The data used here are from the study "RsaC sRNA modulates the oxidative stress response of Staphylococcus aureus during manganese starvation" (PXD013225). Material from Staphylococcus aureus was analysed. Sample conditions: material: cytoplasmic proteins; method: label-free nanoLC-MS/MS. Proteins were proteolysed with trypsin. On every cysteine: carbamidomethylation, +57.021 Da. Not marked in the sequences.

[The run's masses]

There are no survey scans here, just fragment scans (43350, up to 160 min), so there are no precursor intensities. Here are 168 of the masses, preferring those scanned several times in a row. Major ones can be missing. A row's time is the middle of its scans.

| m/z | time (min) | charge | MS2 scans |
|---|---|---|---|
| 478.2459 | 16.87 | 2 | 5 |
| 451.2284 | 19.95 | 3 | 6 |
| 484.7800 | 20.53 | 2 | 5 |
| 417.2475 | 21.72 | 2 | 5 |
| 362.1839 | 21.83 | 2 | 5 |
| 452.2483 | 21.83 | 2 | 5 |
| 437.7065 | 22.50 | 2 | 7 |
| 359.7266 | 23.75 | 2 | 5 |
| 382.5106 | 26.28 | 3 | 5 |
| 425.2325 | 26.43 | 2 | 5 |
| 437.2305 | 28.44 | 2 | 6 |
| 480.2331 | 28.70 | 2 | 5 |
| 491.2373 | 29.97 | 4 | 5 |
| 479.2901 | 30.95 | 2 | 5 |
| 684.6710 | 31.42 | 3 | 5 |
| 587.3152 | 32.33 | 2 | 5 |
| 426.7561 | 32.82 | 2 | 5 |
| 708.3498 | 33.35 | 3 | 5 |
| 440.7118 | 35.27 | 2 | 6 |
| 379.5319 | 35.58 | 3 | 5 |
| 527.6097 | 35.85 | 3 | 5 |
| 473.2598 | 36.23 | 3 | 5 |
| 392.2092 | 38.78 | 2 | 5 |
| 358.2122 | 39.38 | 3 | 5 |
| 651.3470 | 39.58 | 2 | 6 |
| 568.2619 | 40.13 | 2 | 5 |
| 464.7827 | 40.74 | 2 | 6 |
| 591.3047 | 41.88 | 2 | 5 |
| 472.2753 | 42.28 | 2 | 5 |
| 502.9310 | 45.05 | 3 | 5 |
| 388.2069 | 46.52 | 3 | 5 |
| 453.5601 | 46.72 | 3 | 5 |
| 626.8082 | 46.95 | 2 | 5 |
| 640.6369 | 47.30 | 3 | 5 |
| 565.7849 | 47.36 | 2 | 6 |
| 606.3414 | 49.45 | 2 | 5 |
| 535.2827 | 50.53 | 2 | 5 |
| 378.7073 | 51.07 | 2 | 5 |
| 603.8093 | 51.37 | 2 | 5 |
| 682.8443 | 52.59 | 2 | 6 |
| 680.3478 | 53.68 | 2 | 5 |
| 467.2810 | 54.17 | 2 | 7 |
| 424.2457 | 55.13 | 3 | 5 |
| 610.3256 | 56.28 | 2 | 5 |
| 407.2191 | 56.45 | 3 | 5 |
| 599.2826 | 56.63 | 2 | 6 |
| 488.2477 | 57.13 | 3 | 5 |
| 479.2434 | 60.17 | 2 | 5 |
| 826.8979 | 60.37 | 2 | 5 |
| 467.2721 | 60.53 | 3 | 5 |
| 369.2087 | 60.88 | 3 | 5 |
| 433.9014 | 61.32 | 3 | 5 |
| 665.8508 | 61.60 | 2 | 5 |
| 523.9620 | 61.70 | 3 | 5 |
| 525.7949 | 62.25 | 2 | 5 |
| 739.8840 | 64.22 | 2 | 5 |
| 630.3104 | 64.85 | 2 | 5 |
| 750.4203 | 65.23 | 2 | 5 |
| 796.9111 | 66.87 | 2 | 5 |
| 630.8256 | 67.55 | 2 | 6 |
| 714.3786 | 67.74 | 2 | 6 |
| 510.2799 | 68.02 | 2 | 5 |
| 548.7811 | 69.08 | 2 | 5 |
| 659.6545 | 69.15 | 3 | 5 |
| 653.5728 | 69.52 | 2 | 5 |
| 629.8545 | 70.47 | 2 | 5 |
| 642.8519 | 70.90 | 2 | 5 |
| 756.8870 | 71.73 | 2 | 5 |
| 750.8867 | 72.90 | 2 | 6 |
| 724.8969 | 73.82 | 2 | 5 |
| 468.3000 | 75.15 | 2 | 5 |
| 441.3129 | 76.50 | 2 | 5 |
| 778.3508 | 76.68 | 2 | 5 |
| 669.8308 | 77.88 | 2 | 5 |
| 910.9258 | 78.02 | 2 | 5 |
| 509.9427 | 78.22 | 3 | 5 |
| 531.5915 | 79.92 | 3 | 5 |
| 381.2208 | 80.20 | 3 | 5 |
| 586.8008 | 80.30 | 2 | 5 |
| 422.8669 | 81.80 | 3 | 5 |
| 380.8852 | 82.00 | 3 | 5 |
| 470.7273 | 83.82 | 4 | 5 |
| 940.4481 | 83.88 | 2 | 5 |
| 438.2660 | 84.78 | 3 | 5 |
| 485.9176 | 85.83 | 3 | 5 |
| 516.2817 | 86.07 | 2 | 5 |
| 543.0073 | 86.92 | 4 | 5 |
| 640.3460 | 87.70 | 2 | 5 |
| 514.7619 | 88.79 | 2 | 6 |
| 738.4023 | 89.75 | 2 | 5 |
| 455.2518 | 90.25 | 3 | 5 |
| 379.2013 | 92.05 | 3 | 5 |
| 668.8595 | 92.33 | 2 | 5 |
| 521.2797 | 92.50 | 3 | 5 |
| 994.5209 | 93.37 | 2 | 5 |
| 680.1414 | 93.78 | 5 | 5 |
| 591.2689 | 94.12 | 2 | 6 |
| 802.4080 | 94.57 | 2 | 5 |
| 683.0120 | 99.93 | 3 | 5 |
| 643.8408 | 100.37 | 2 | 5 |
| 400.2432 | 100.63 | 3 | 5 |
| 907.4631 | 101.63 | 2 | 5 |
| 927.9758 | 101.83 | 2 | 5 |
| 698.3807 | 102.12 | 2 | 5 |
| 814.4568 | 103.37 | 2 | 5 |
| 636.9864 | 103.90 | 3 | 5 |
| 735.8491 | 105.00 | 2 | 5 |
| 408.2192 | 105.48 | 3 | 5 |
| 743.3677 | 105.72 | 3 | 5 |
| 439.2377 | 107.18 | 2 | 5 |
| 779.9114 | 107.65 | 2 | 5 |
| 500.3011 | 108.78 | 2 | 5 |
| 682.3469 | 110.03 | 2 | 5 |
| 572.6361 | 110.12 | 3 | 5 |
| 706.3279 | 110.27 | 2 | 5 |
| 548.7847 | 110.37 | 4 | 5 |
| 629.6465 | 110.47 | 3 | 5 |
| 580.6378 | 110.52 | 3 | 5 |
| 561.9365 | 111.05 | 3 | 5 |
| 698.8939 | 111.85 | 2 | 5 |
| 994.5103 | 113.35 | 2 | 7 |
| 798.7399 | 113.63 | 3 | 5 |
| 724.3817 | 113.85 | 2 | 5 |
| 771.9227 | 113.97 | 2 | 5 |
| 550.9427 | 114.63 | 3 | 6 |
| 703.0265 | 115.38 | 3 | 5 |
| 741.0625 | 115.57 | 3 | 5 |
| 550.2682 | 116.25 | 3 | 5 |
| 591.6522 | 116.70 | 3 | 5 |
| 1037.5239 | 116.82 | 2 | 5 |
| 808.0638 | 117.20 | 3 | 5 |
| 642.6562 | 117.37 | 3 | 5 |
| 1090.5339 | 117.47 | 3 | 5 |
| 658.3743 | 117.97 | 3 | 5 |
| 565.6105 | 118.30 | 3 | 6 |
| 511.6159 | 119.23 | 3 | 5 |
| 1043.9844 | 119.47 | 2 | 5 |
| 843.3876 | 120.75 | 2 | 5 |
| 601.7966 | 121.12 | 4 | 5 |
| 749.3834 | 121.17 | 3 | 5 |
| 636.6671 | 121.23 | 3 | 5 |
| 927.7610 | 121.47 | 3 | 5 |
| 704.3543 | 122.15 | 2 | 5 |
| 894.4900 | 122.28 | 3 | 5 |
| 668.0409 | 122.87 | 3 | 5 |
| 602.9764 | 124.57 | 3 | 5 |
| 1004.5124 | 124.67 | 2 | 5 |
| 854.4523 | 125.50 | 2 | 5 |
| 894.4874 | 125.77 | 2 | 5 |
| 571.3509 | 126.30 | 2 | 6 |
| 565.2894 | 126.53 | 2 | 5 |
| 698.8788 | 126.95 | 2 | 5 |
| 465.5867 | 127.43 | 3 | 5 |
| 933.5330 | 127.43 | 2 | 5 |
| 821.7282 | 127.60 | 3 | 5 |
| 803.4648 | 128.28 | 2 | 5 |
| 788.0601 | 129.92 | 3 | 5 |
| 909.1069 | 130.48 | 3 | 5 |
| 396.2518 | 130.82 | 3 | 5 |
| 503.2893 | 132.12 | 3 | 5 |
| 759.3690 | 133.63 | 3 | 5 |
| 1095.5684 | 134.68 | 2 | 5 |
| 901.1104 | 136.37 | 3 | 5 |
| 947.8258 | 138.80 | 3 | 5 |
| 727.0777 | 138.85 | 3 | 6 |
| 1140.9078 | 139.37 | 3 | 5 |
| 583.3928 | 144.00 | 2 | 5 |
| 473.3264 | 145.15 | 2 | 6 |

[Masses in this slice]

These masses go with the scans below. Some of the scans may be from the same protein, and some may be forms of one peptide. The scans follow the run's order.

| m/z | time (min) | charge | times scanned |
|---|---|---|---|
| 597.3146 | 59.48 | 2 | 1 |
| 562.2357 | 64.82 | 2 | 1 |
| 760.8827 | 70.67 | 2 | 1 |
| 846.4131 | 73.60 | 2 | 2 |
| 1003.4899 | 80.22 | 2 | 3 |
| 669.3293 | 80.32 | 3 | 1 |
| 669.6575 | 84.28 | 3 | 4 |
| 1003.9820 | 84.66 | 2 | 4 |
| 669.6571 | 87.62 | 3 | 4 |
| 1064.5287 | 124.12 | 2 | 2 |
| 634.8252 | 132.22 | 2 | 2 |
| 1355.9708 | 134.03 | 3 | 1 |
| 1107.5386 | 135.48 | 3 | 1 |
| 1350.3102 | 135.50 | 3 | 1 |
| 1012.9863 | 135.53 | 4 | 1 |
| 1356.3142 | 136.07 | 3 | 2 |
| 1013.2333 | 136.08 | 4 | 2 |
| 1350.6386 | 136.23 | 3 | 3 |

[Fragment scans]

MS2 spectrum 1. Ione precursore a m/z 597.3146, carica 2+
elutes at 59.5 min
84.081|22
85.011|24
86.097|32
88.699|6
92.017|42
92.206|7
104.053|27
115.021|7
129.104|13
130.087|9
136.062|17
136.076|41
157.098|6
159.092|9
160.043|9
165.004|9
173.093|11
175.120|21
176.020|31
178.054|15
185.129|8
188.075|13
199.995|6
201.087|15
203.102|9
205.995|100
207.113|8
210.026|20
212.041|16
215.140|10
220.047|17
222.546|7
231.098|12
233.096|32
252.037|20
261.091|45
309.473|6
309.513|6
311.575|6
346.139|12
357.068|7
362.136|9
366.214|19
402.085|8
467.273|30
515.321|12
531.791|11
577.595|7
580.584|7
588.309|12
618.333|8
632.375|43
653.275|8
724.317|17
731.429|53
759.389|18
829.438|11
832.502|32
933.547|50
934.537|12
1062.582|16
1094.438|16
Marked peaks:
- 175.12: y1+
- 632.38: y5+
- 731.43: y6+
- 832.50: y7+
- 933.55: y8+
- 467.27: y8++
- 1062.58: y9+
- 531.79: y9++
- 261.09: b2+
- 362.14: b3+
- 233.10: a2+
- 588.31: parent-H2O++
- 84.08: imm K-NH3
- 86.10: imm L/I
- 104.05: imm M
Possible identities:
#1 METTVSKLER (99%)
Protein: Heptaprenyl diphosphate synthase (HEPPP synthase) subunit 1 family protein (NCTC7972_00457, A0A8G2M9A4)

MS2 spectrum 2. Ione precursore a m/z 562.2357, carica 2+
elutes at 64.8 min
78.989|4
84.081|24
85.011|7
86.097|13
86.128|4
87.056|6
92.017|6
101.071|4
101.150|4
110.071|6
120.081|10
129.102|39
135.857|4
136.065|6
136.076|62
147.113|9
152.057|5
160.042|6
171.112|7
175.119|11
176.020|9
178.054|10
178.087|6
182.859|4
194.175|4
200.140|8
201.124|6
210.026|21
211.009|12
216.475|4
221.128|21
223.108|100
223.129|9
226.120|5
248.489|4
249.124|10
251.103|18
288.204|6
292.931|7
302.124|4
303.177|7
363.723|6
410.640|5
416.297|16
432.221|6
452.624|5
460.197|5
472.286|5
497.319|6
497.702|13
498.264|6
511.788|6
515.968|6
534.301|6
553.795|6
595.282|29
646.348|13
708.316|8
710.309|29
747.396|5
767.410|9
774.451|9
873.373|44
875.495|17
Marked peaks:
- 175.12: y1+
- 303.18: y2+
- 432.22: y3+
- 595.28: y4+
- 710.31: y5+
- 873.37: y6+
- 251.10: b2+
- 223.11: a2+
- 101.07: imm Q
- 136.08: imm Y
Possible identities:
#1 SYYDYEQR (99%)
Protein: Glycerol-3-phosphate cytidylyltransferase (tagD, O05155)
Likely also present: TFTKDDIRK (2+, m/z 562.31): y1+ 147.11, b2+ 249.12, y3+ 416.30, y5+ 646.35, b6+ 708.32, y6+ 774.45, y7+ 875.50

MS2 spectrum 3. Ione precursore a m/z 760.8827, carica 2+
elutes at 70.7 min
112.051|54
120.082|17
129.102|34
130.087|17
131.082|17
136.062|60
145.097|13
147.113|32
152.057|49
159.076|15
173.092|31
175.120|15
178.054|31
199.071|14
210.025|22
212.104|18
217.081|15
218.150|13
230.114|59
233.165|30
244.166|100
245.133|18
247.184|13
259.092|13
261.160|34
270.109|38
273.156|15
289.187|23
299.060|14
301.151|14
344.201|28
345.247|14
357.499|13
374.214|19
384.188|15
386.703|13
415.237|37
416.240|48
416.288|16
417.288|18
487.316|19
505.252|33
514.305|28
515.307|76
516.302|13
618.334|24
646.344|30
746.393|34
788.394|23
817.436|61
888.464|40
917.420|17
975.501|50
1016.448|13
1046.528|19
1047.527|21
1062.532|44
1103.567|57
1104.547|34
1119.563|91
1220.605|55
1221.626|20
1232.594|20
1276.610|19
Marked peaks:
- 175.12: y1+
- 374.21: y3+
- 505.25: y4+
- 618.33: y5+
- 746.39: y6+
- 817.44: y7+
- 888.46: y8+
- 975.50: y9+
- 1062.53: y10+
- 1119.56: y11+
- 1220.61: y12+
- 173.09: b2+
- 230.11: b3+
- 301.15: b4+
- 212.10: b3-H2O+
- 384.19: b5-H2O+
- 145.10: a2+
- 273.16: a4+
Possible identities:
#1 TAGATGSSAAQIMAQR (90%)
Protein: Probable transglycosylase IsaA (isaA, P60158)

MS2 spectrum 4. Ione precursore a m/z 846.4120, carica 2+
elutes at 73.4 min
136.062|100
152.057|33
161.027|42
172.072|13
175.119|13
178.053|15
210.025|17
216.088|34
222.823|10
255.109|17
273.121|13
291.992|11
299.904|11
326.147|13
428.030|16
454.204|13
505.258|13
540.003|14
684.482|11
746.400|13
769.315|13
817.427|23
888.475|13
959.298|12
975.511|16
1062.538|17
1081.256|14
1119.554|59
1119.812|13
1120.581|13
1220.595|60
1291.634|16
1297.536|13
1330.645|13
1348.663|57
Compared with scan 3, this peptide measures about 171.06 Da heavier. Shared peaks include scan 3's y4+, y6+, y7+, y8+, y9+, y10+, y11+ and y12+.
Marked peaks:
- 175.12: y1+
- 505.26: y4+
- 746.40: y6+
- 817.43: y7+
- 888.48: y8+
- 975.51: y9+
- 1062.54: y10+
- 1119.55: y11+
- 1220.60: y12+
- 1291.63: y13+
- 1348.66: y14+
- 172.07: b2+
- 273.12: b3+
- 1330.65: y14-H2O+
- 255.11: b3-H2O+
- 326.15: b4-H2O+
- 454.20: b6-H2O+
Possible identities:
#1 GNTAGATGSSAAQIMAQR (99%)
Protein: Probable transglycosylase IsaA (isaA, P60158)

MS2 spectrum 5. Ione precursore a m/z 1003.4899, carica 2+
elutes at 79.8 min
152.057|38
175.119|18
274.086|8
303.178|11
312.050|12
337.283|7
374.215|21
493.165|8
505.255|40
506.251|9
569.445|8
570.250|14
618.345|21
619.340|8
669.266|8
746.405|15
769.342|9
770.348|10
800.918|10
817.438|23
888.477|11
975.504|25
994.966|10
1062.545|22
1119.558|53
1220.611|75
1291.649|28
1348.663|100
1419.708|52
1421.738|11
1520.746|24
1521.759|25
Compared with scan 4, the neutral mass is about 314.16 Da heavier. The peaks in common include that scan's y7+, y8+, y9+, y10+, y11+, y12+, y13+ and y14+.
Marked peaks:
- 175.12: y1+
- 303.18: y2+
- 374.22: y3+
- 505.26: y4+
- 618.35: y5+
- 746.41: y6+
- 817.44: y7+
- 888.48: y8+
- 975.50: y9+
- 1062.55: y10+
- 1119.56: y11+
- 1220.61: y12+
- 1291.65: y13+
- 1348.66: y14+
- 1419.71: y15+
- 1520.75: y16+
- 570.25: b6-NH3+
- 769.34: b9-NH3+
- 994.97: parent-NH3++
- 1521.76: y16+ isotope
Possible identities:
#1 LSNGNTAGATGSSAAQIMAQR (99%)
Protein: Probable transglycosylase IsaA (isaA, P60158)

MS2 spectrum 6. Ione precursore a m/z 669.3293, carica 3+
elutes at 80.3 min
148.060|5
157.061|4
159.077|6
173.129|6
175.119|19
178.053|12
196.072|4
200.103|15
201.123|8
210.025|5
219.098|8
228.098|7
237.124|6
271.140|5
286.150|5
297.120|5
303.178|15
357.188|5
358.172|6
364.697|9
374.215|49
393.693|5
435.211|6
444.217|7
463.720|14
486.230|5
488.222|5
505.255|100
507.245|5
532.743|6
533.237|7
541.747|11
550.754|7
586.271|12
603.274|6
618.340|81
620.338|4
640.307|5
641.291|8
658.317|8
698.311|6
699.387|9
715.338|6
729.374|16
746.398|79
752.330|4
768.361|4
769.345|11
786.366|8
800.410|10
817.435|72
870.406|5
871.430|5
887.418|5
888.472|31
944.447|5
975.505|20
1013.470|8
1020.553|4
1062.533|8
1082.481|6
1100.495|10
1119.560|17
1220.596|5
Same neutral mass as scan 5, in a different charge state and at about the same time. Recurring here: scan 5's y5+, y6+, y7+, y8+, y9+, y10+, y11+ and y12+.
Marked peaks:
- 175.12: y1+
- 303.18: y2+
- 374.22: y3+
- 505.26: y4+
- 618.34: y5+
- 746.40: y6+
- 817.44: y7+
- 888.47: y8+
- 975.51: y9+
- 1062.53: y10+
- 1119.56: y11+
- 1220.60: y12+
- 201.12: b2+
- 486.23: b5+
- 658.32: b7+
- 715.34: b8+
- 887.42: b10+
- 944.45: b11+
- 286.15: y2-NH3+
- 357.19: y3-NH3+
- 729.37: y6-NH3+
- 800.41: y7-NH3+
- 640.31: b7-H2O+
- 641.29: b7-NH3+
- 698.31: b8-NH3+
- 768.36: b9-H2O+
- 769.35: b9-NH3+
- 1013.47: b12-H2O+
- 1100.50: b13-H2O+
- 173.13: a2+
- 159.08: int. TG
- 200.10: int. AQ
- 271.14: int. AAQ
- 358.17: int. SAAQ
Possible identities:
#1 LSNGNTAGATGSSAAQIMAQR (99%)
Protein: Probable transglycosylase IsaA (isaA, P60158)

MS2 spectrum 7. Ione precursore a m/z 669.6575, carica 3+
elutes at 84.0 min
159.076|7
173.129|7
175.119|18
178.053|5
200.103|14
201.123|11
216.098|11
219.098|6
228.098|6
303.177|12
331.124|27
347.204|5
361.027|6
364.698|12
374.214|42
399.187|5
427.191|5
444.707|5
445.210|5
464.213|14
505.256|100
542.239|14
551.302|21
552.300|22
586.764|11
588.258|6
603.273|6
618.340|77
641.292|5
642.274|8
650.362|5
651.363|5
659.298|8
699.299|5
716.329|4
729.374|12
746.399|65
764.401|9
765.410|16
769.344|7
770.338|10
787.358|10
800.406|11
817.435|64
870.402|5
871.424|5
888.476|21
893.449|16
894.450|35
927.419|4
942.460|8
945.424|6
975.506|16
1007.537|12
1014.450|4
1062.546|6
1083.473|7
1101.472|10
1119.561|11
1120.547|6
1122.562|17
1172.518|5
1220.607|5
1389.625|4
Against scan 6, this peptide measures about 0.98 Da heavier. The peaks in common include that scan's y5+, y6+, y7+, y8+, y9+, y10+, y11+ and y12+. Shifted by that mass: that scan's b7+ to 659.30, b11+ to 945.42.
Marked peaks:
- 175.12: y1+
- 303.18: y2+
- 374.21: y3+
- 505.26: y4+
- 618.34: y5+
- 746.40: y6+
- 817.44: y7+
- 888.48: y8+
- 975.51: y9+
- 1062.55: y10+
- 1119.56: y11+
- 1220.61: y12+
- 201.12: b2+
- 588.26: b6+
- 659.30: b7+
- 787.36: b9+
- 945.42: b11+
- 1389.63: b16+
- 729.37: y6-NH3+
- 800.41: y7-NH3+
- 641.29: b7-H2O+
- 642.27: b7-NH3+
- 699.30: b8-NH3+
- 769.34: b9-H2O+
- 770.34: b9-NH3+
- 870.40: b10-H2O+
- 927.42: b11-H2O+
- 1014.45: b12-H2O+
- 1101.47: b13-H2O+
- 1172.52: b14-H2O+
- 173.13: a2+
- 159.08: int. TG
- 200.10: int. AQ
- 216.10: int. NT
Possible identities:
#1 LSN(deam)GNTAGATGSSAAQIMAQR (80%)
#2 LSNGN(deam)TAGATGSSAAQIMAQR (15%)
The site of the modification is ambiguous.
Protein: Probable transglycosylase IsaA (isaA, P60158)

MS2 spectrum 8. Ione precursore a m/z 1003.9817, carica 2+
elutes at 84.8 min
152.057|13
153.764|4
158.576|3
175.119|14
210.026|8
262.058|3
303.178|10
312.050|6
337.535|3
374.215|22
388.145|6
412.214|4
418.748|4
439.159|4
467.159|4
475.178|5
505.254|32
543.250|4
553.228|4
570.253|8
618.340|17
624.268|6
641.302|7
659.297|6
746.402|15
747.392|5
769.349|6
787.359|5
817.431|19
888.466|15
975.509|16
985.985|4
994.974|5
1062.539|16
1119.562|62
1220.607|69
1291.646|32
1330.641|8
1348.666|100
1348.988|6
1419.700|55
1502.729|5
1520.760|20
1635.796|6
Against scan 6, the neutral mass is about 0.98 Da heavier. Shared peaks include scan 6's y5+, y6+, y7+, y8+, y9+, y10+, y11+ and y12+. Shifted by that mass: that scan's b7+ to 659.30.
Marked peaks:
- 175.12: y1+
- 303.18: y2+
- 374.22: y3+
- 505.25: y4+
- 618.34: y5+
- 746.40: y6+
- 817.43: y7+
- 888.47: y8+
- 975.51: y9+
- 1062.54: y10+
- 1119.56: y11+
- 1220.61: y12+
- 1291.65: y13+
- 1348.67: y14+
- 1419.70: y15+
- 1520.76: y16+
- 659.30: b7+
- 787.36: b9+
- 1502.73: b17+
- 1330.64: y14-H2O+
- 570.25: b6-H2O+
- 769.35: b9-H2O+
- 994.97: parent-H2O++
- 388.15: int. N(deam)GNT
Possible identities:
#1 LSN(deam)GNTAGATGSSAAQIMAQR (65%)
#2 LSNGN(deam)TAGATGSSAAQIMAQR (30%)
The site of the modification is ambiguous.
Protein: Probable transglycosylase IsaA (isaA, P60158)

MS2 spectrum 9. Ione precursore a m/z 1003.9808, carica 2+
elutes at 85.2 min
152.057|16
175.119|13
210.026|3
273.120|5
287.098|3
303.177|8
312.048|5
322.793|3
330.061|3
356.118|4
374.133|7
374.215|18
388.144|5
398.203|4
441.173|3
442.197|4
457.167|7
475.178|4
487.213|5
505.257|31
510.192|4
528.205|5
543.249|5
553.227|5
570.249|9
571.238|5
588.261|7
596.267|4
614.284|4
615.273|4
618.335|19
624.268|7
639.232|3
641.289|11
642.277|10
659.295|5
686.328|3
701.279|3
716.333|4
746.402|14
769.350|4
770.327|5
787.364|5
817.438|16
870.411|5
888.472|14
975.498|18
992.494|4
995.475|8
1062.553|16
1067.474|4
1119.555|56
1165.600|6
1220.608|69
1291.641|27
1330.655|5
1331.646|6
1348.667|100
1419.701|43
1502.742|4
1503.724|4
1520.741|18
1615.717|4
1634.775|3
Relative to scan 6, this peptide measures about 0.98 Da heavier. Shared peaks include scan 6's y5+, y6+, y7+, y8+, y9+, y10+, y11+ and y12+. Moved by the same mass: scan 6's b5+ to 487.21, b7+ to 659.30, b8+ to 716.33.
Marked peaks:
- 175.12: y1+
- 303.18: y2+
- 374.22: y3+
- 505.26: y4+
- 618.34: y5+
- 746.40: y6+
- 817.44: y7+
- 888.47: y8+
- 975.50: y9+
- 1062.55: y10+
- 1119.56: y11+
- 1220.61: y12+
- 1291.64: y13+
- 1348.67: y14+
- 1419.70: y15+
- 1520.74: y16+
- 1634.78: y17+
- 487.21: b5+
- 588.26: b6+
- 659.30: b7+
- 716.33: b8+
- 787.36: b9+
- 1330.66: y14-H2O+
- 1331.65: y14-NH3+
- 1502.74: y16-H2O+
- 1503.72: y16-NH3+
- 570.25: b6-H2O+
- 571.24: b6-NH3+
- 641.29: b7-H2O+
- 642.28: b7-NH3+
- 769.35: b9-H2O+
- 770.33: b9-NH3+
- 870.41: b10-H2O+
- 1615.72: b18-H2O+
- 995.48: parent-NH3++
- 273.12: int. GNT
- 287.10: int. N(deam)GN
- 374.13: int. SN(deam)GN
- 388.14: int. N(deam)GNT
Possible identities:
#1 LSN(deam)GNTAGATGSSAAQIMAQR (90%)
Protein: Probable transglycosylase IsaA (isaA, P60158)

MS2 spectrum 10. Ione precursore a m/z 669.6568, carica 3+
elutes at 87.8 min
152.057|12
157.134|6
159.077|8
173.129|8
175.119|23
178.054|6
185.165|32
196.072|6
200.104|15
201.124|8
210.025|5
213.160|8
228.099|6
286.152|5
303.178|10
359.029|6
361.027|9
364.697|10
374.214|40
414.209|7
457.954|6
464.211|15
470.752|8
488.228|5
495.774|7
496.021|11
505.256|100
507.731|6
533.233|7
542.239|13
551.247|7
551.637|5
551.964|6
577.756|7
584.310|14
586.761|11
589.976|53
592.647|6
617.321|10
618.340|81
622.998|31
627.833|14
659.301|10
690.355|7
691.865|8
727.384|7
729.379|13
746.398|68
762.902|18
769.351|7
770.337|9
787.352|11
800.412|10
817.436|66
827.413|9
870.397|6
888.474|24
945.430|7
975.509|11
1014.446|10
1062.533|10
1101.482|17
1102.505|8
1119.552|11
Same neutral mass as scan 9, in a different charge state, but 3 min later. The peaks in common include scan 9's y4+, y5+, y6+, y7+, y8+, y9+, y10+ and y11+.
Marked peaks:
- 175.12: y1+
- 303.18: y2+
- 374.21: y3+
- 505.26: y4+
- 618.34: y5+
- 746.40: y6+
- 817.44: y7+
- 888.47: y8+
- 975.51: y9+
- 1062.53: y10+
- 1119.55: y11+
- 201.12: b2+
- 659.30: b7+
- 787.35: b9+
- 945.43: b11+
- 286.15: y2-NH3+
- 488.23: y4-NH3+
- 729.38: y6-NH3+
- 800.41: y7-NH3+
- 769.35: b9-H2O+
- 770.34: b9-NH3+
- 870.40: b10-H2O+
- 1014.45: b12-H2O+
- 1101.48: b13-H2O+
- 173.13: a2+
- 159.08: int. TG
- 200.10: int. AQ
Possible identities:
#1 LSN(deam)GNTAGATGSSAAQIMAQR (75%)
#2 LSNGN(deam)TAGATGSSAAQIMAQR (20%)
The site of the modification is ambiguous.
Protein: Probable transglycosylase IsaA (isaA, P60158)

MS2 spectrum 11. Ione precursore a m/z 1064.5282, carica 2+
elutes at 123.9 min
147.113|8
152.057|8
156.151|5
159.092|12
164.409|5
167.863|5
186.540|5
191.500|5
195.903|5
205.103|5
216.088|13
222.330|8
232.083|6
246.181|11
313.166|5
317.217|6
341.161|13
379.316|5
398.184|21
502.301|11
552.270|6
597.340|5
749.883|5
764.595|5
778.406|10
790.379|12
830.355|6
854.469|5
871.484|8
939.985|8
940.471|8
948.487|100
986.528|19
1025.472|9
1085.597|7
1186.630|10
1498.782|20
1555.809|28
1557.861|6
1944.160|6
Marked peaks:
- 147.11: y1+
- 246.18: y2+
- 317.22: y3+
- 502.30: y5+
- 986.53: y9+
- 1085.60: y10+
- 1186.63: y11+
- 1498.78: y14+
- 1555.81: y15+
- 778.41: y15++
- 948.49: y18++
- 854.47: y8-NH3+
- 939.99: y18-NH3++
- 205.10: a2+
- 341.16: int. PGW
- 398.18: int. PGWG
- 159.09: imm W
Possible identities:
#1 TMPGWGPTNTVDQQINAAVK (99%)
Protein: Probable transglycosylase IsaA (isaA, P60158)

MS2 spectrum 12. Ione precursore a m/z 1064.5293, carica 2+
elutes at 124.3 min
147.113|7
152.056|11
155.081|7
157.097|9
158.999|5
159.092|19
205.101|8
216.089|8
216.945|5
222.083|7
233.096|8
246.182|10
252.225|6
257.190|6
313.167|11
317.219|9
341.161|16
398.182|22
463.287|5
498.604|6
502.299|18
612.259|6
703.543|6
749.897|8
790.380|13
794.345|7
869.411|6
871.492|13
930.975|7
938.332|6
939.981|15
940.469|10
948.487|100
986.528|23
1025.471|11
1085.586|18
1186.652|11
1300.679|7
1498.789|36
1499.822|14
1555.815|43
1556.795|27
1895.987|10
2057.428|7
Same precursor as scan 11 and at about the same time. Shared peaks include that scan's y3+, y5+, y9+, y10+, y11+, y14+, y15+ and y18++.
Marked peaks:
- 147.11: y1+
- 246.18: y2+
- 317.22: y3+
- 502.30: y5+
- 871.49: y8+
- 986.53: y9+
- 1085.59: y10+
- 1186.65: y11+
- 1300.68: y12+
- 1498.79: y14+
- 749.90: y14++
- 1555.82: y15+
- 948.49: y18++
- 233.10: b2+
- 939.98: y18-NH3++
- 612.26: b6-H2O+
- 205.10: a2+
- 155.08: int. PG
- 341.16: int. PGW
- 398.18: int. PGWG
- 159.09: imm W
Possible identities:
#1 TMPGWGPTNTVDQQINAAVK (99%)
Protein: Probable transglycosylase IsaA (isaA, P60158)

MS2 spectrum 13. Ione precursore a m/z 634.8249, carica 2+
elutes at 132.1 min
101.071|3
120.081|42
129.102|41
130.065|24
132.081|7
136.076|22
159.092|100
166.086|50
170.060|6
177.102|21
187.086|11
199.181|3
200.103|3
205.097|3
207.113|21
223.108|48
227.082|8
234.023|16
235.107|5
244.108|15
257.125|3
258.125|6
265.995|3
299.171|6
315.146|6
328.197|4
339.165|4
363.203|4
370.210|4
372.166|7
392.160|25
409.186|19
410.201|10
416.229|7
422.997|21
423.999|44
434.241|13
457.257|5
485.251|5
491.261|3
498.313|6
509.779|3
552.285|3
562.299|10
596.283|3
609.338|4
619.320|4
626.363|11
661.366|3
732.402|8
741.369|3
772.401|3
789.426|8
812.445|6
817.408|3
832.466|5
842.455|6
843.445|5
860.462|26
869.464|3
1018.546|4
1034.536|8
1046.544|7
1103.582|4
Marked peaks:
- 166.09: y1+
- 223.11: y2+
- 409.19: y3+
- 1034.54: y10+
- 235.11: b2+
- 363.20: b3+
- 434.24: b4+
- 562.30: b5+
- 619.32: b6+
- 732.40: b7+
- 789.43: b8+
- 860.46: b9+
- 1046.54: b10+
- 552.29: b11++
- 205.10: y2-H2O+
- 416.23: b4-H2O+
- 772.40: b8-NH3+
- 842.46: b9-H2O+
- 207.11: a2+
- 832.47: a9+
- 1018.55: a10+
- 200.10: int. AQ
- 244.11: int. WG
- 257.13: int. AQG
- 258.13: int. AW
- 299.17: int. QGL
- 315.15: int. GAW
- 328.20: int. KAQ
- 370.21: int. AQGL
- 372.17: int. GAWG
- 491.26: int. YKAQ
- 101.07: imm Q
- 120.08: imm F
- 136.08: imm Y
- 159.09: imm W
Possible identities:
#1 AYKAQGLGAWGF (99%)
Protein: Probable transglycosylase IsaA (isaA, P60158)

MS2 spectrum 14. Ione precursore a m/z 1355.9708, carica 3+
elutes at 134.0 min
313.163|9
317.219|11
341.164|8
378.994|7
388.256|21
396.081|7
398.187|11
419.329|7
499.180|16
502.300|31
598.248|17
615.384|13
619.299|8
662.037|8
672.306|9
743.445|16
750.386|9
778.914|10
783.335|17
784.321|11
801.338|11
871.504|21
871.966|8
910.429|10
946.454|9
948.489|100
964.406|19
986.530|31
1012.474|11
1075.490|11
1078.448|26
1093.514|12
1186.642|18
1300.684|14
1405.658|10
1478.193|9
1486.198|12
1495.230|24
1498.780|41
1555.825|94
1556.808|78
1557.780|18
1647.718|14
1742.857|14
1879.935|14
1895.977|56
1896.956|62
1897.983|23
Against scan 12, the neutral mass is about 1937.85 Da heavier. The peaks in common include scan 12's y5+, y8+, y9+, y11+, y12+, y14+, y15+ and y18++.
Marked peaks:
- 317.22: y3+
- 388.26: y4+
- 502.30: y5+
- 615.38: y6+
- 743.45: y7+
- 871.50: y8+
- 986.53: y9+
- 1186.64: y11+
- 1300.68: y12+
- 1498.78: y14+
- 1555.83: y15+
- 1895.98: y18+
- 948.49: y18++
- 801.34: b8+
- 964.41: b9+
- 1078.45: b10+
- 1647.72: b17+
- 499.18: b5-H2O+
- 598.25: b6-H2O+
- 783.34: b8-H2O+
- 784.32: b8-NH3+
- 341.16: int. PGW
- 398.19: int. PGWG
Possible identities:
#1 ESN(deam)GQVNAYNPSGASGLFQTM(ox)PGWGPTNTVDQQINAAVK (80%)
#2 other (20%)
Protein: Probable transglycosylase IsaA (isaA, P60158), if the peptide is right

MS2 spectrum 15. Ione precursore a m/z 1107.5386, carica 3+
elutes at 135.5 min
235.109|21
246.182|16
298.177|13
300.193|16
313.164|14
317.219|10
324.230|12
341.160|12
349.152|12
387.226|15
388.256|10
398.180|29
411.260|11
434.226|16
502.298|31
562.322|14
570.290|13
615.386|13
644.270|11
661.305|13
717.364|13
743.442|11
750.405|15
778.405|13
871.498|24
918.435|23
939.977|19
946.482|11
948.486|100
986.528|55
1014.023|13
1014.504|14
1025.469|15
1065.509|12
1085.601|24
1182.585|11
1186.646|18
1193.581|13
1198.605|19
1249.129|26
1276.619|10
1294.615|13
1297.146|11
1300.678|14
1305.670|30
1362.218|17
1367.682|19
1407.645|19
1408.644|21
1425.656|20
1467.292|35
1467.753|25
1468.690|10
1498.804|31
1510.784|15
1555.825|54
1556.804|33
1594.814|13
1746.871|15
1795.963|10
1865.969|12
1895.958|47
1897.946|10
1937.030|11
Compared with scan 12, this peptide measures about 1192.55 Da heavier. The peaks in common include that scan's y8+, y9+, y10+, y11+, y12+, y14+, y15+ and y18++. Shifted by that mass: that scan's b2+ to 1425.66 (b14+ here).
Marked peaks:
- 246.18: y2+
- 317.22: y3+
- 388.26: y4+
- 502.30: y5+
- 615.39: y6+
- 743.44: y7+
- 871.50: y8+
- 986.53: y9+
- 1085.60: y10+
- 1186.65: y11+
- 1300.68: y12+
- 1498.80: y14+
- 1555.83: y15+
- 778.41: y15++
- 1895.96: y18+
- 948.49: y18++
- 1014.02: y19++
- 235.11: b2+
- 349.15: b3+
- 661.31: b7+
- 918.44: b10+
- 1065.51: b11+
- 1193.58: b12+
- 1294.62: b13+
- 1425.66: b14+
- 300.19: y3-NH3+
- 939.98: y18-NH3++
- 644.27: b7-NH3+
- 1276.62: b13-H2O+
- 1407.65: b14-H2O+
- 1408.64: b14-NH3+
- 341.16: int. PGW
- 398.18: int. PGWG
Possible identities:
#1 AYNPSGASGLFQTMPGWGPTNTVDQQINAAVK (99%)
Protein: Probable transglycosylase IsaA (isaA, P60158)

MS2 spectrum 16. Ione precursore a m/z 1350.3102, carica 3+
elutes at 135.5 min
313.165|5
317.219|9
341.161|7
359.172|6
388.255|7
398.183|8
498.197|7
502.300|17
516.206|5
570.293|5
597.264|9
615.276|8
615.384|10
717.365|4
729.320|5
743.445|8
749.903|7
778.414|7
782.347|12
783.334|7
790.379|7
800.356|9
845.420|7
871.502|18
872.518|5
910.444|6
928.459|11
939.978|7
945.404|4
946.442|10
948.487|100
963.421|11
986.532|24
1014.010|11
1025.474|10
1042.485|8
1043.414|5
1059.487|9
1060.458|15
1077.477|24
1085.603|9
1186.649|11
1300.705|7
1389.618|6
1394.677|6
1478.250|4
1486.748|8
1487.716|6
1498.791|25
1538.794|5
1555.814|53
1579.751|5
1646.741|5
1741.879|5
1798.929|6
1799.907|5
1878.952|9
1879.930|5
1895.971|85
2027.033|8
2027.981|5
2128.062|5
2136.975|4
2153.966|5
Compared with scan 15, the neutral mass is about 728.31 Da heavier. Shared peaks include scan 15's y11+, y12+, y14+, y15+, y15++, y18+, y18++ and y19++. Moved by the same mass: that scan's b2+ to 963.42 (b9+ here), b3+ to 1077.48 (b10+ here), b7+ to 1389.62 (b14+ here), b10+ to 1646.74 (b17+ here), b14+ to 2153.97 (b21+ here).
Marked peaks:
- 317.22: y3+
- 388.26: y4+
- 502.30: y5+
- 615.38: y6+
- 743.45: y7+
- 871.50: y8+
- 986.53: y9+
- 1085.60: y10+
- 1186.65: y11+
- 1300.71: y12+
- 1498.79: y14+
- 749.90: y14++
- 1555.81: y15+
- 778.41: y15++
- 1741.88: y16+
- 1798.93: y17+
- 1895.97: y18+
- 948.49: y18++
- 2027.03: y19+
- 1014.01: y19++
- 2128.06: y20+
- 1486.75: y29++
- 516.21: b5+
- 615.28: b6+
- 729.32: b7+
- 800.36: b8+
- 963.42: b9+
- 1077.48: b10+
- 1389.62: b14+
- 1646.74: b17+
- 2153.97: b21+
- 1538.79: y15-NH3+
- 1878.95: y18-NH3+
- 939.98: y18-NH3++
- 498.20: b5-H2O+
- 597.26: b6-H2O+
- 782.35: b8-H2O+
- 783.33: b8-NH3+
- 945.40: b9-H2O+
- 341.16: int. PGW
- 398.18: int. PGWG
Possible identities:
#1 ESNGQVNAYNPSGASGLFQTMPGWGPTNTVDQQINAAVK (99%)
Protein: Probable transglycosylase IsaA (isaA, P60158)

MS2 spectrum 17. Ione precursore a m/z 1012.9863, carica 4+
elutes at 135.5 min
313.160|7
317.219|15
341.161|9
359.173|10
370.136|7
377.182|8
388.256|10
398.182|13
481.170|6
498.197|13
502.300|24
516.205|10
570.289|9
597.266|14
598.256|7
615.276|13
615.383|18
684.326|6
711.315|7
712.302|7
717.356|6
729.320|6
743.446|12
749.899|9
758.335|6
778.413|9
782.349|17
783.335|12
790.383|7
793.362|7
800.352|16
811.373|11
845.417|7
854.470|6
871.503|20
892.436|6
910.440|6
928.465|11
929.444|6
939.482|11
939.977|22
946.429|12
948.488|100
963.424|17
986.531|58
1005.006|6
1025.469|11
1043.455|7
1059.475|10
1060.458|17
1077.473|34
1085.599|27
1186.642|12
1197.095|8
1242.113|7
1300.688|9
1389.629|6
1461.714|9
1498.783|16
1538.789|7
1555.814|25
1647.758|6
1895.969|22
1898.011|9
Same neutral mass as scan 16, at another charge and at about the same time. Recurring here: scan 16's y11+, y12+, y14+, y14++, y15+, y15++, y18+ and y18++.
Marked peaks:
- 317.22: y3+
- 388.26: y4+
- 502.30: y5+
- 615.38: y6+
- 743.45: y7+
- 871.50: y8+
- 986.53: y9+
- 1085.60: y10+
- 1186.64: y11+
- 1300.69: y12+
- 1498.78: y14+
- 749.90: y14++
- 1555.81: y15+
- 778.41: y15++
- 1895.97: y18+
- 948.49: y18++
- 516.21: b5+
- 615.28: b6+
- 729.32: b7+
- 800.35: b8+
- 963.42: b9+
- 1077.47: b10+
- 854.47: y8-NH3+
- 1538.79: y15-NH3+
- 939.48: y18-H2O++
- 939.98: y18-NH3++
- 1005.01: y19-H2O++
- 370.14: b4-H2O+
- 498.20: b5-H2O+
- 597.27: b6-H2O+
- 598.26: b6-NH3+
- 711.32: b7-H2O+
- 712.30: b7-NH3+
- 782.35: b8-H2O+
- 783.34: b8-NH3+
- 341.16: int. PGW
- 359.17: int. FQT-H2O
- 377.18: int. FQT
- 398.18: int. PGWG
Possible identities:
#1 ESNGQVNAYNPSGASGLFQTMPGWGPTNTVDQQINAAVK (99%)
Protein: Probable transglycosylase IsaA (isaA, P60158)

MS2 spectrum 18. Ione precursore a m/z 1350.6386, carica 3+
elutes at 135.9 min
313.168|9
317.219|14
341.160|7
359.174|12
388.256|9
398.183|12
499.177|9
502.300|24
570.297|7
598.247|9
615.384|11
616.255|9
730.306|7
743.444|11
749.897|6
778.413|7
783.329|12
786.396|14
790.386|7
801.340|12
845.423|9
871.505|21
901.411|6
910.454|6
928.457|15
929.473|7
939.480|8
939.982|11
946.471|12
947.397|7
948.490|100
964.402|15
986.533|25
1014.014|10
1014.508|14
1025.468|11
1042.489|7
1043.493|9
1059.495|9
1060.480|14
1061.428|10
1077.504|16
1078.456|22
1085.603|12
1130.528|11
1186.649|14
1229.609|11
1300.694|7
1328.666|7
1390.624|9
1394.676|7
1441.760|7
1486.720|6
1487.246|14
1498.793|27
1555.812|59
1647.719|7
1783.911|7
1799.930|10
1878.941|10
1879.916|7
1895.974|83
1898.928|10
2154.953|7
Relative to scan 17, the neutral mass is about 0.98 Da heavier. Shared peaks include that scan's y11+, y12+, y14+, y14++, y15+, y15++, y18+ and y18++. Moved by the same mass: scan 17's b6+ to 616.26, b7+ to 730.31, b8+ to 801.34, b9+ to 964.40, b10+ to 1078.46.
Marked peaks:
- 317.22: y3+
- 388.26: y4+
- 502.30: y5+
- 615.38: y6+
- 743.44: y7+
- 871.51: y8+
- 986.53: y9+
- 1085.60: y10+
- 1186.65: y11+
- 1300.69: y12+
- 1498.79: y14+
- 749.90: y14++
- 1555.81: y15+
- 778.41: y15++
- 1895.97: y18+
- 948.49: y18++
- 1014.01: y19++
- 1394.68: y27++
- 1486.72: y29++
- 616.26: b6+
- 730.31: b7+
- 801.34: b8+
- 964.40: b9+
- 1078.46: b10+
- 1647.72: b17+
- 2154.95: b21+
- 1878.94: y18-NH3+
- 939.48: y18-H2O++
- 939.98: y18-NH3++
- 499.18: b5-H2O+
- 598.25: b6-H2O+
- 783.33: b8-H2O+
- 1061.43: b10-NH3+
- 341.16: int. PGW
- 398.18: int. PGWG
- 1014.51: y19++ isotope
Possible identities:
#1 ESN(deam)GQVNAYNPSGASGLFQTMPGWGPTNTVDQQINAAVK (95%)
Protein: Probable transglycosylase IsaA (isaA, P60158)

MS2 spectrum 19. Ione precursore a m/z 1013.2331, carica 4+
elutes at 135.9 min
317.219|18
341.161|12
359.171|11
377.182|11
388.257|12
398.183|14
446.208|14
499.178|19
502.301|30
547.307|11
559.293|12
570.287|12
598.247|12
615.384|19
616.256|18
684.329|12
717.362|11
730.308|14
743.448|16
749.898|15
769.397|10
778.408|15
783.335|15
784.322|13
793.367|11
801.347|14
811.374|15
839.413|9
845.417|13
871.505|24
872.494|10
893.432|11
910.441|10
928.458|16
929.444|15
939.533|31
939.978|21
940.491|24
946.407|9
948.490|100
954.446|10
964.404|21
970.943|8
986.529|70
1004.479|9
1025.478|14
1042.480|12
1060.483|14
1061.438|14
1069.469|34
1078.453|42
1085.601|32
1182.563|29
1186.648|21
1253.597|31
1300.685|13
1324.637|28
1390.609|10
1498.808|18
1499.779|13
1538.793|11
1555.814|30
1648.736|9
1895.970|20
Same neutral mass as scan 18, in a different charge state and at about the same time. Shared peaks include scan 18's y11+, y12+, y14+, y14++, y15+, y15++, y18+ and y18++.
Marked peaks:
- 317.22: y3+
- 388.26: y4+
- 502.30: y5+
- 615.38: y6+
- 743.45: y7+
- 871.51: y8+
- 986.53: y9+
- 1085.60: y10+
- 1186.65: y11+
- 1300.69: y12+
- 1498.81: y14+
- 749.90: y14++
- 1555.81: y15+
- 778.41: y15++
- 1895.97: y18+
- 948.49: y18++
- 616.26: b6+
- 730.31: b7+
- 801.35: b8+
- 964.40: b9+
- 1078.45: b10+
- 1390.61: b14+
- 1538.79: y15-NH3+
- 769.40: y15-H2O++
- 939.98: y18-NH3++
- 499.18: b5-H2O+
- 598.25: b6-H2O+
- 783.34: b8-H2O+
- 784.32: b8-NH3+
- 946.41: b9-H2O+
- 341.16: int. PGW
- 359.17: int. FQT-H2O
- 377.18: int. FQT
- 398.18: int. PGWG
- 446.21: int. AYNP
Possible identities:
#1 ESN(deam)GQVNAYNPSGASGLFQTMPGWGPTNTVDQQINAAVK (95%)
Protein: Probable transglycosylase IsaA (isaA, P60158)

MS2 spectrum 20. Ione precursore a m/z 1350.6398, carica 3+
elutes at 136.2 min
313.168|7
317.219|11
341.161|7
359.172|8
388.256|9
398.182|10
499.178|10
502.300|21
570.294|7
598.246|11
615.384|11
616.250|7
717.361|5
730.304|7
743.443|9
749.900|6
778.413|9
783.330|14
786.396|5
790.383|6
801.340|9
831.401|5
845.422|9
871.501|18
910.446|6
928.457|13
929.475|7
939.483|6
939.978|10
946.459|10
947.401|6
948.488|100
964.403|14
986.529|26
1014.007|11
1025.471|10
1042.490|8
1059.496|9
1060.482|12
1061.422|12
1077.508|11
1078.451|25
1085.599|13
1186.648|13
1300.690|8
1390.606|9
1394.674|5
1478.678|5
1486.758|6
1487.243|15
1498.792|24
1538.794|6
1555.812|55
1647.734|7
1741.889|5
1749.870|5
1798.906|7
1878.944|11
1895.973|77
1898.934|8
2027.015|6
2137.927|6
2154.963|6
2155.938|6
The same precursor as scan 18 and at about the same time. The peaks in common include that scan's y12+, y14+, y14++, y15+, y15++, y18+, y18++ and y19++.
Marked peaks:
- 317.22: y3+
- 388.26: y4+
- 502.30: y5+
- 615.38: y6+
- 743.44: y7+
- 871.50: y8+
- 986.53: y9+
- 1085.60: y10+
- 1186.65: y11+
- 1300.69: y12+
- 1498.79: y14+
- 749.90: y14++
- 1555.81: y15+
- 778.41: y15++
- 1741.89: y16+
- 1798.91: y17+
- 1895.97: y18+
- 948.49: y18++
- 2027.02: y19+
- 1014.01: y19++
- 730.30: b7+
- 801.34: b8+
- 964.40: b9+
- 1078.45: b10+
- 1647.73: b17+
- 2154.96: b21+
- 1538.79: y15-NH3+
- 1878.94: y18-NH3+
- 939.48: y18-H2O++
- 939.98: y18-NH3++
- 499.18: b5-H2O+
- 598.25: b6-H2O+
- 783.33: b8-H2O+
- 1061.42: b10-NH3+
- 2137.93: b21-NH3+
- 341.16: int. PGW
- 398.18: int. PGWG
Possible identities:
#1 ESN(deam)GQVNAYNPSGASGLFQTMPGWGPTNTVDQQINAAVK (95%)
Protein: Probable transglycosylase IsaA (isaA, P60158)

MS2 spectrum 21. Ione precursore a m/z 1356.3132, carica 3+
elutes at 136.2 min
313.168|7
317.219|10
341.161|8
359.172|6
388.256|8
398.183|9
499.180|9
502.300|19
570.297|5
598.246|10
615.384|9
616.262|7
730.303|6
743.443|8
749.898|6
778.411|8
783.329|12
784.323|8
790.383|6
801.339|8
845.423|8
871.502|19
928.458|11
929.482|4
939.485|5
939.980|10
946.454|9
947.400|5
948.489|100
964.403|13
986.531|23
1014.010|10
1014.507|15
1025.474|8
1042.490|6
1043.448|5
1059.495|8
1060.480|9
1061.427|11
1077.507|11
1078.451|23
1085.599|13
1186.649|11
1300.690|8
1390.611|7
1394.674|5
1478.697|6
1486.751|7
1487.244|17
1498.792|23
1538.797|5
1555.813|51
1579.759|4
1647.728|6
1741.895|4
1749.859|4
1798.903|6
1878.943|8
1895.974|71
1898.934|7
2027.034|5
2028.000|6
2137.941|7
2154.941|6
Marked peaks:
- 317.22: y3+
- 388.26: y4+
- 502.30: y5+
- 615.38: y6+
- 743.44: y7+
- 871.50: y8+
- 986.53: y9+
- 1085.60: y10+
- 1186.65: y11+
- 1300.69: y12+
- 1498.79: y14+
- 749.90: y14++
- 1555.81: y15+
- 778.41: y15++
- 1741.90: y16+
- 1798.90: y17+
- 1895.97: y18+
- 948.49: y18++
- 616.26: b6+
- 730.30: b7+
- 801.34: b8+
- 964.40: b9+
- 1078.45: b10+
- 1647.73: b17+
- 1538.80: y15-NH3+
- 1878.94: y18-NH3+
- 939.49: y18-H2O++
- 939.98: y18-NH3++
- 499.18: b5-H2O+
- 598.25: b6-H2O+
- 783.33: b8-H2O+
- 1061.43: b10-NH3+
- 341.16: int. PGW
- 398.18: int. PGWG
Possible identities:
#1 ESN(deam)GQVNAYNPSGASGLFQTM(ox)PGWGPTNTVDQQINAAVK selected as M+1 (85%)
#2 other (15%)
Protein: Probable transglycosylase IsaA (isaA, P60158)

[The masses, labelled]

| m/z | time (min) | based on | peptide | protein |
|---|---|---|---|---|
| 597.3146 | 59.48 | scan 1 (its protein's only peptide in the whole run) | METTVSKLER | Heptaprenyl diphosphate synthase (HEPPP synthase) subunit 1 family protein (A0A8G2M9A4) (rests on one peptide) |
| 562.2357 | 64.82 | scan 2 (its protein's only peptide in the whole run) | SYYDYEQR | tagD (rests on one peptide) |
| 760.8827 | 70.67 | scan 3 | TAGATGSSAAQIMAQR | isaA |
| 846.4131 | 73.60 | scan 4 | GNTAGATGSSAAQIMAQR | isaA |
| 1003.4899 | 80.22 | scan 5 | LSNGNTAGATGSSAAQIMAQR | isaA |
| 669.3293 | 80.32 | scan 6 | LSNGNTAGATGSSAAQIMAQR | isaA |
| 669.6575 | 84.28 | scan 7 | LSN(deam)GNTAGATGSSAAQIMAQR (site uncertain) | isaA |
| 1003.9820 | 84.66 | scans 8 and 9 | LSN(deam)GNTAGATGSSAAQIMAQR | isaA |
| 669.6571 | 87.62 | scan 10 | LSN(deam)GNTAGATGSSAAQIMAQR (site uncertain) | isaA |
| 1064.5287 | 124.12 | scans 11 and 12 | TMPGWGPTNTVDQQINAAVK | isaA |
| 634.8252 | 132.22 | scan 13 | AYKAQGLGAWGF | isaA |
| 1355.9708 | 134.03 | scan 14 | ESN(deam)GQVNAYNPSGASGLFQTM(ox)PGWGPTNTVDQQINAAVK (uncertain) | isaA, if the peptide is right |
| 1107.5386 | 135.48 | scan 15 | AYNPSGASGLFQTMPGWGPTNTVDQQINAAVK | isaA |
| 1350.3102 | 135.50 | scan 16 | ESNGQVNAYNPSGASGLFQTMPGWGPTNTVDQQINAAVK | isaA |
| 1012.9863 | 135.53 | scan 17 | ESNGQVNAYNPSGASGLFQTMPGWGPTNTVDQQINAAVK | isaA |
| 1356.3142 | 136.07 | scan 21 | ESN(deam)GQVNAYNPSGASGLFQTM(ox)PGWGPTNTVDQQINAAVK selected as M+1 | isaA |
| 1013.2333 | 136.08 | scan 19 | ESN(deam)GQVNAYNPSGASGLFQTMPGWGPTNTVDQQINAAVK | isaA |
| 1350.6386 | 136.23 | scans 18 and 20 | ESN(deam)GQVNAYNPSGASGLFQTMPGWGPTNTVDQQINAAVK | isaA |

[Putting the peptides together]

- Scans 3, 4, 5, 6, 7, 8, 9, 10, 11, 12, 13, 15, 16, 17, 18, 19, 20 and 21: 7 peptides of Probable transglycosylase IsaA (isaA, P60158). These scans cover residues 148-168 and 183-233 of its 233 residues. Scan 14 may belong here too.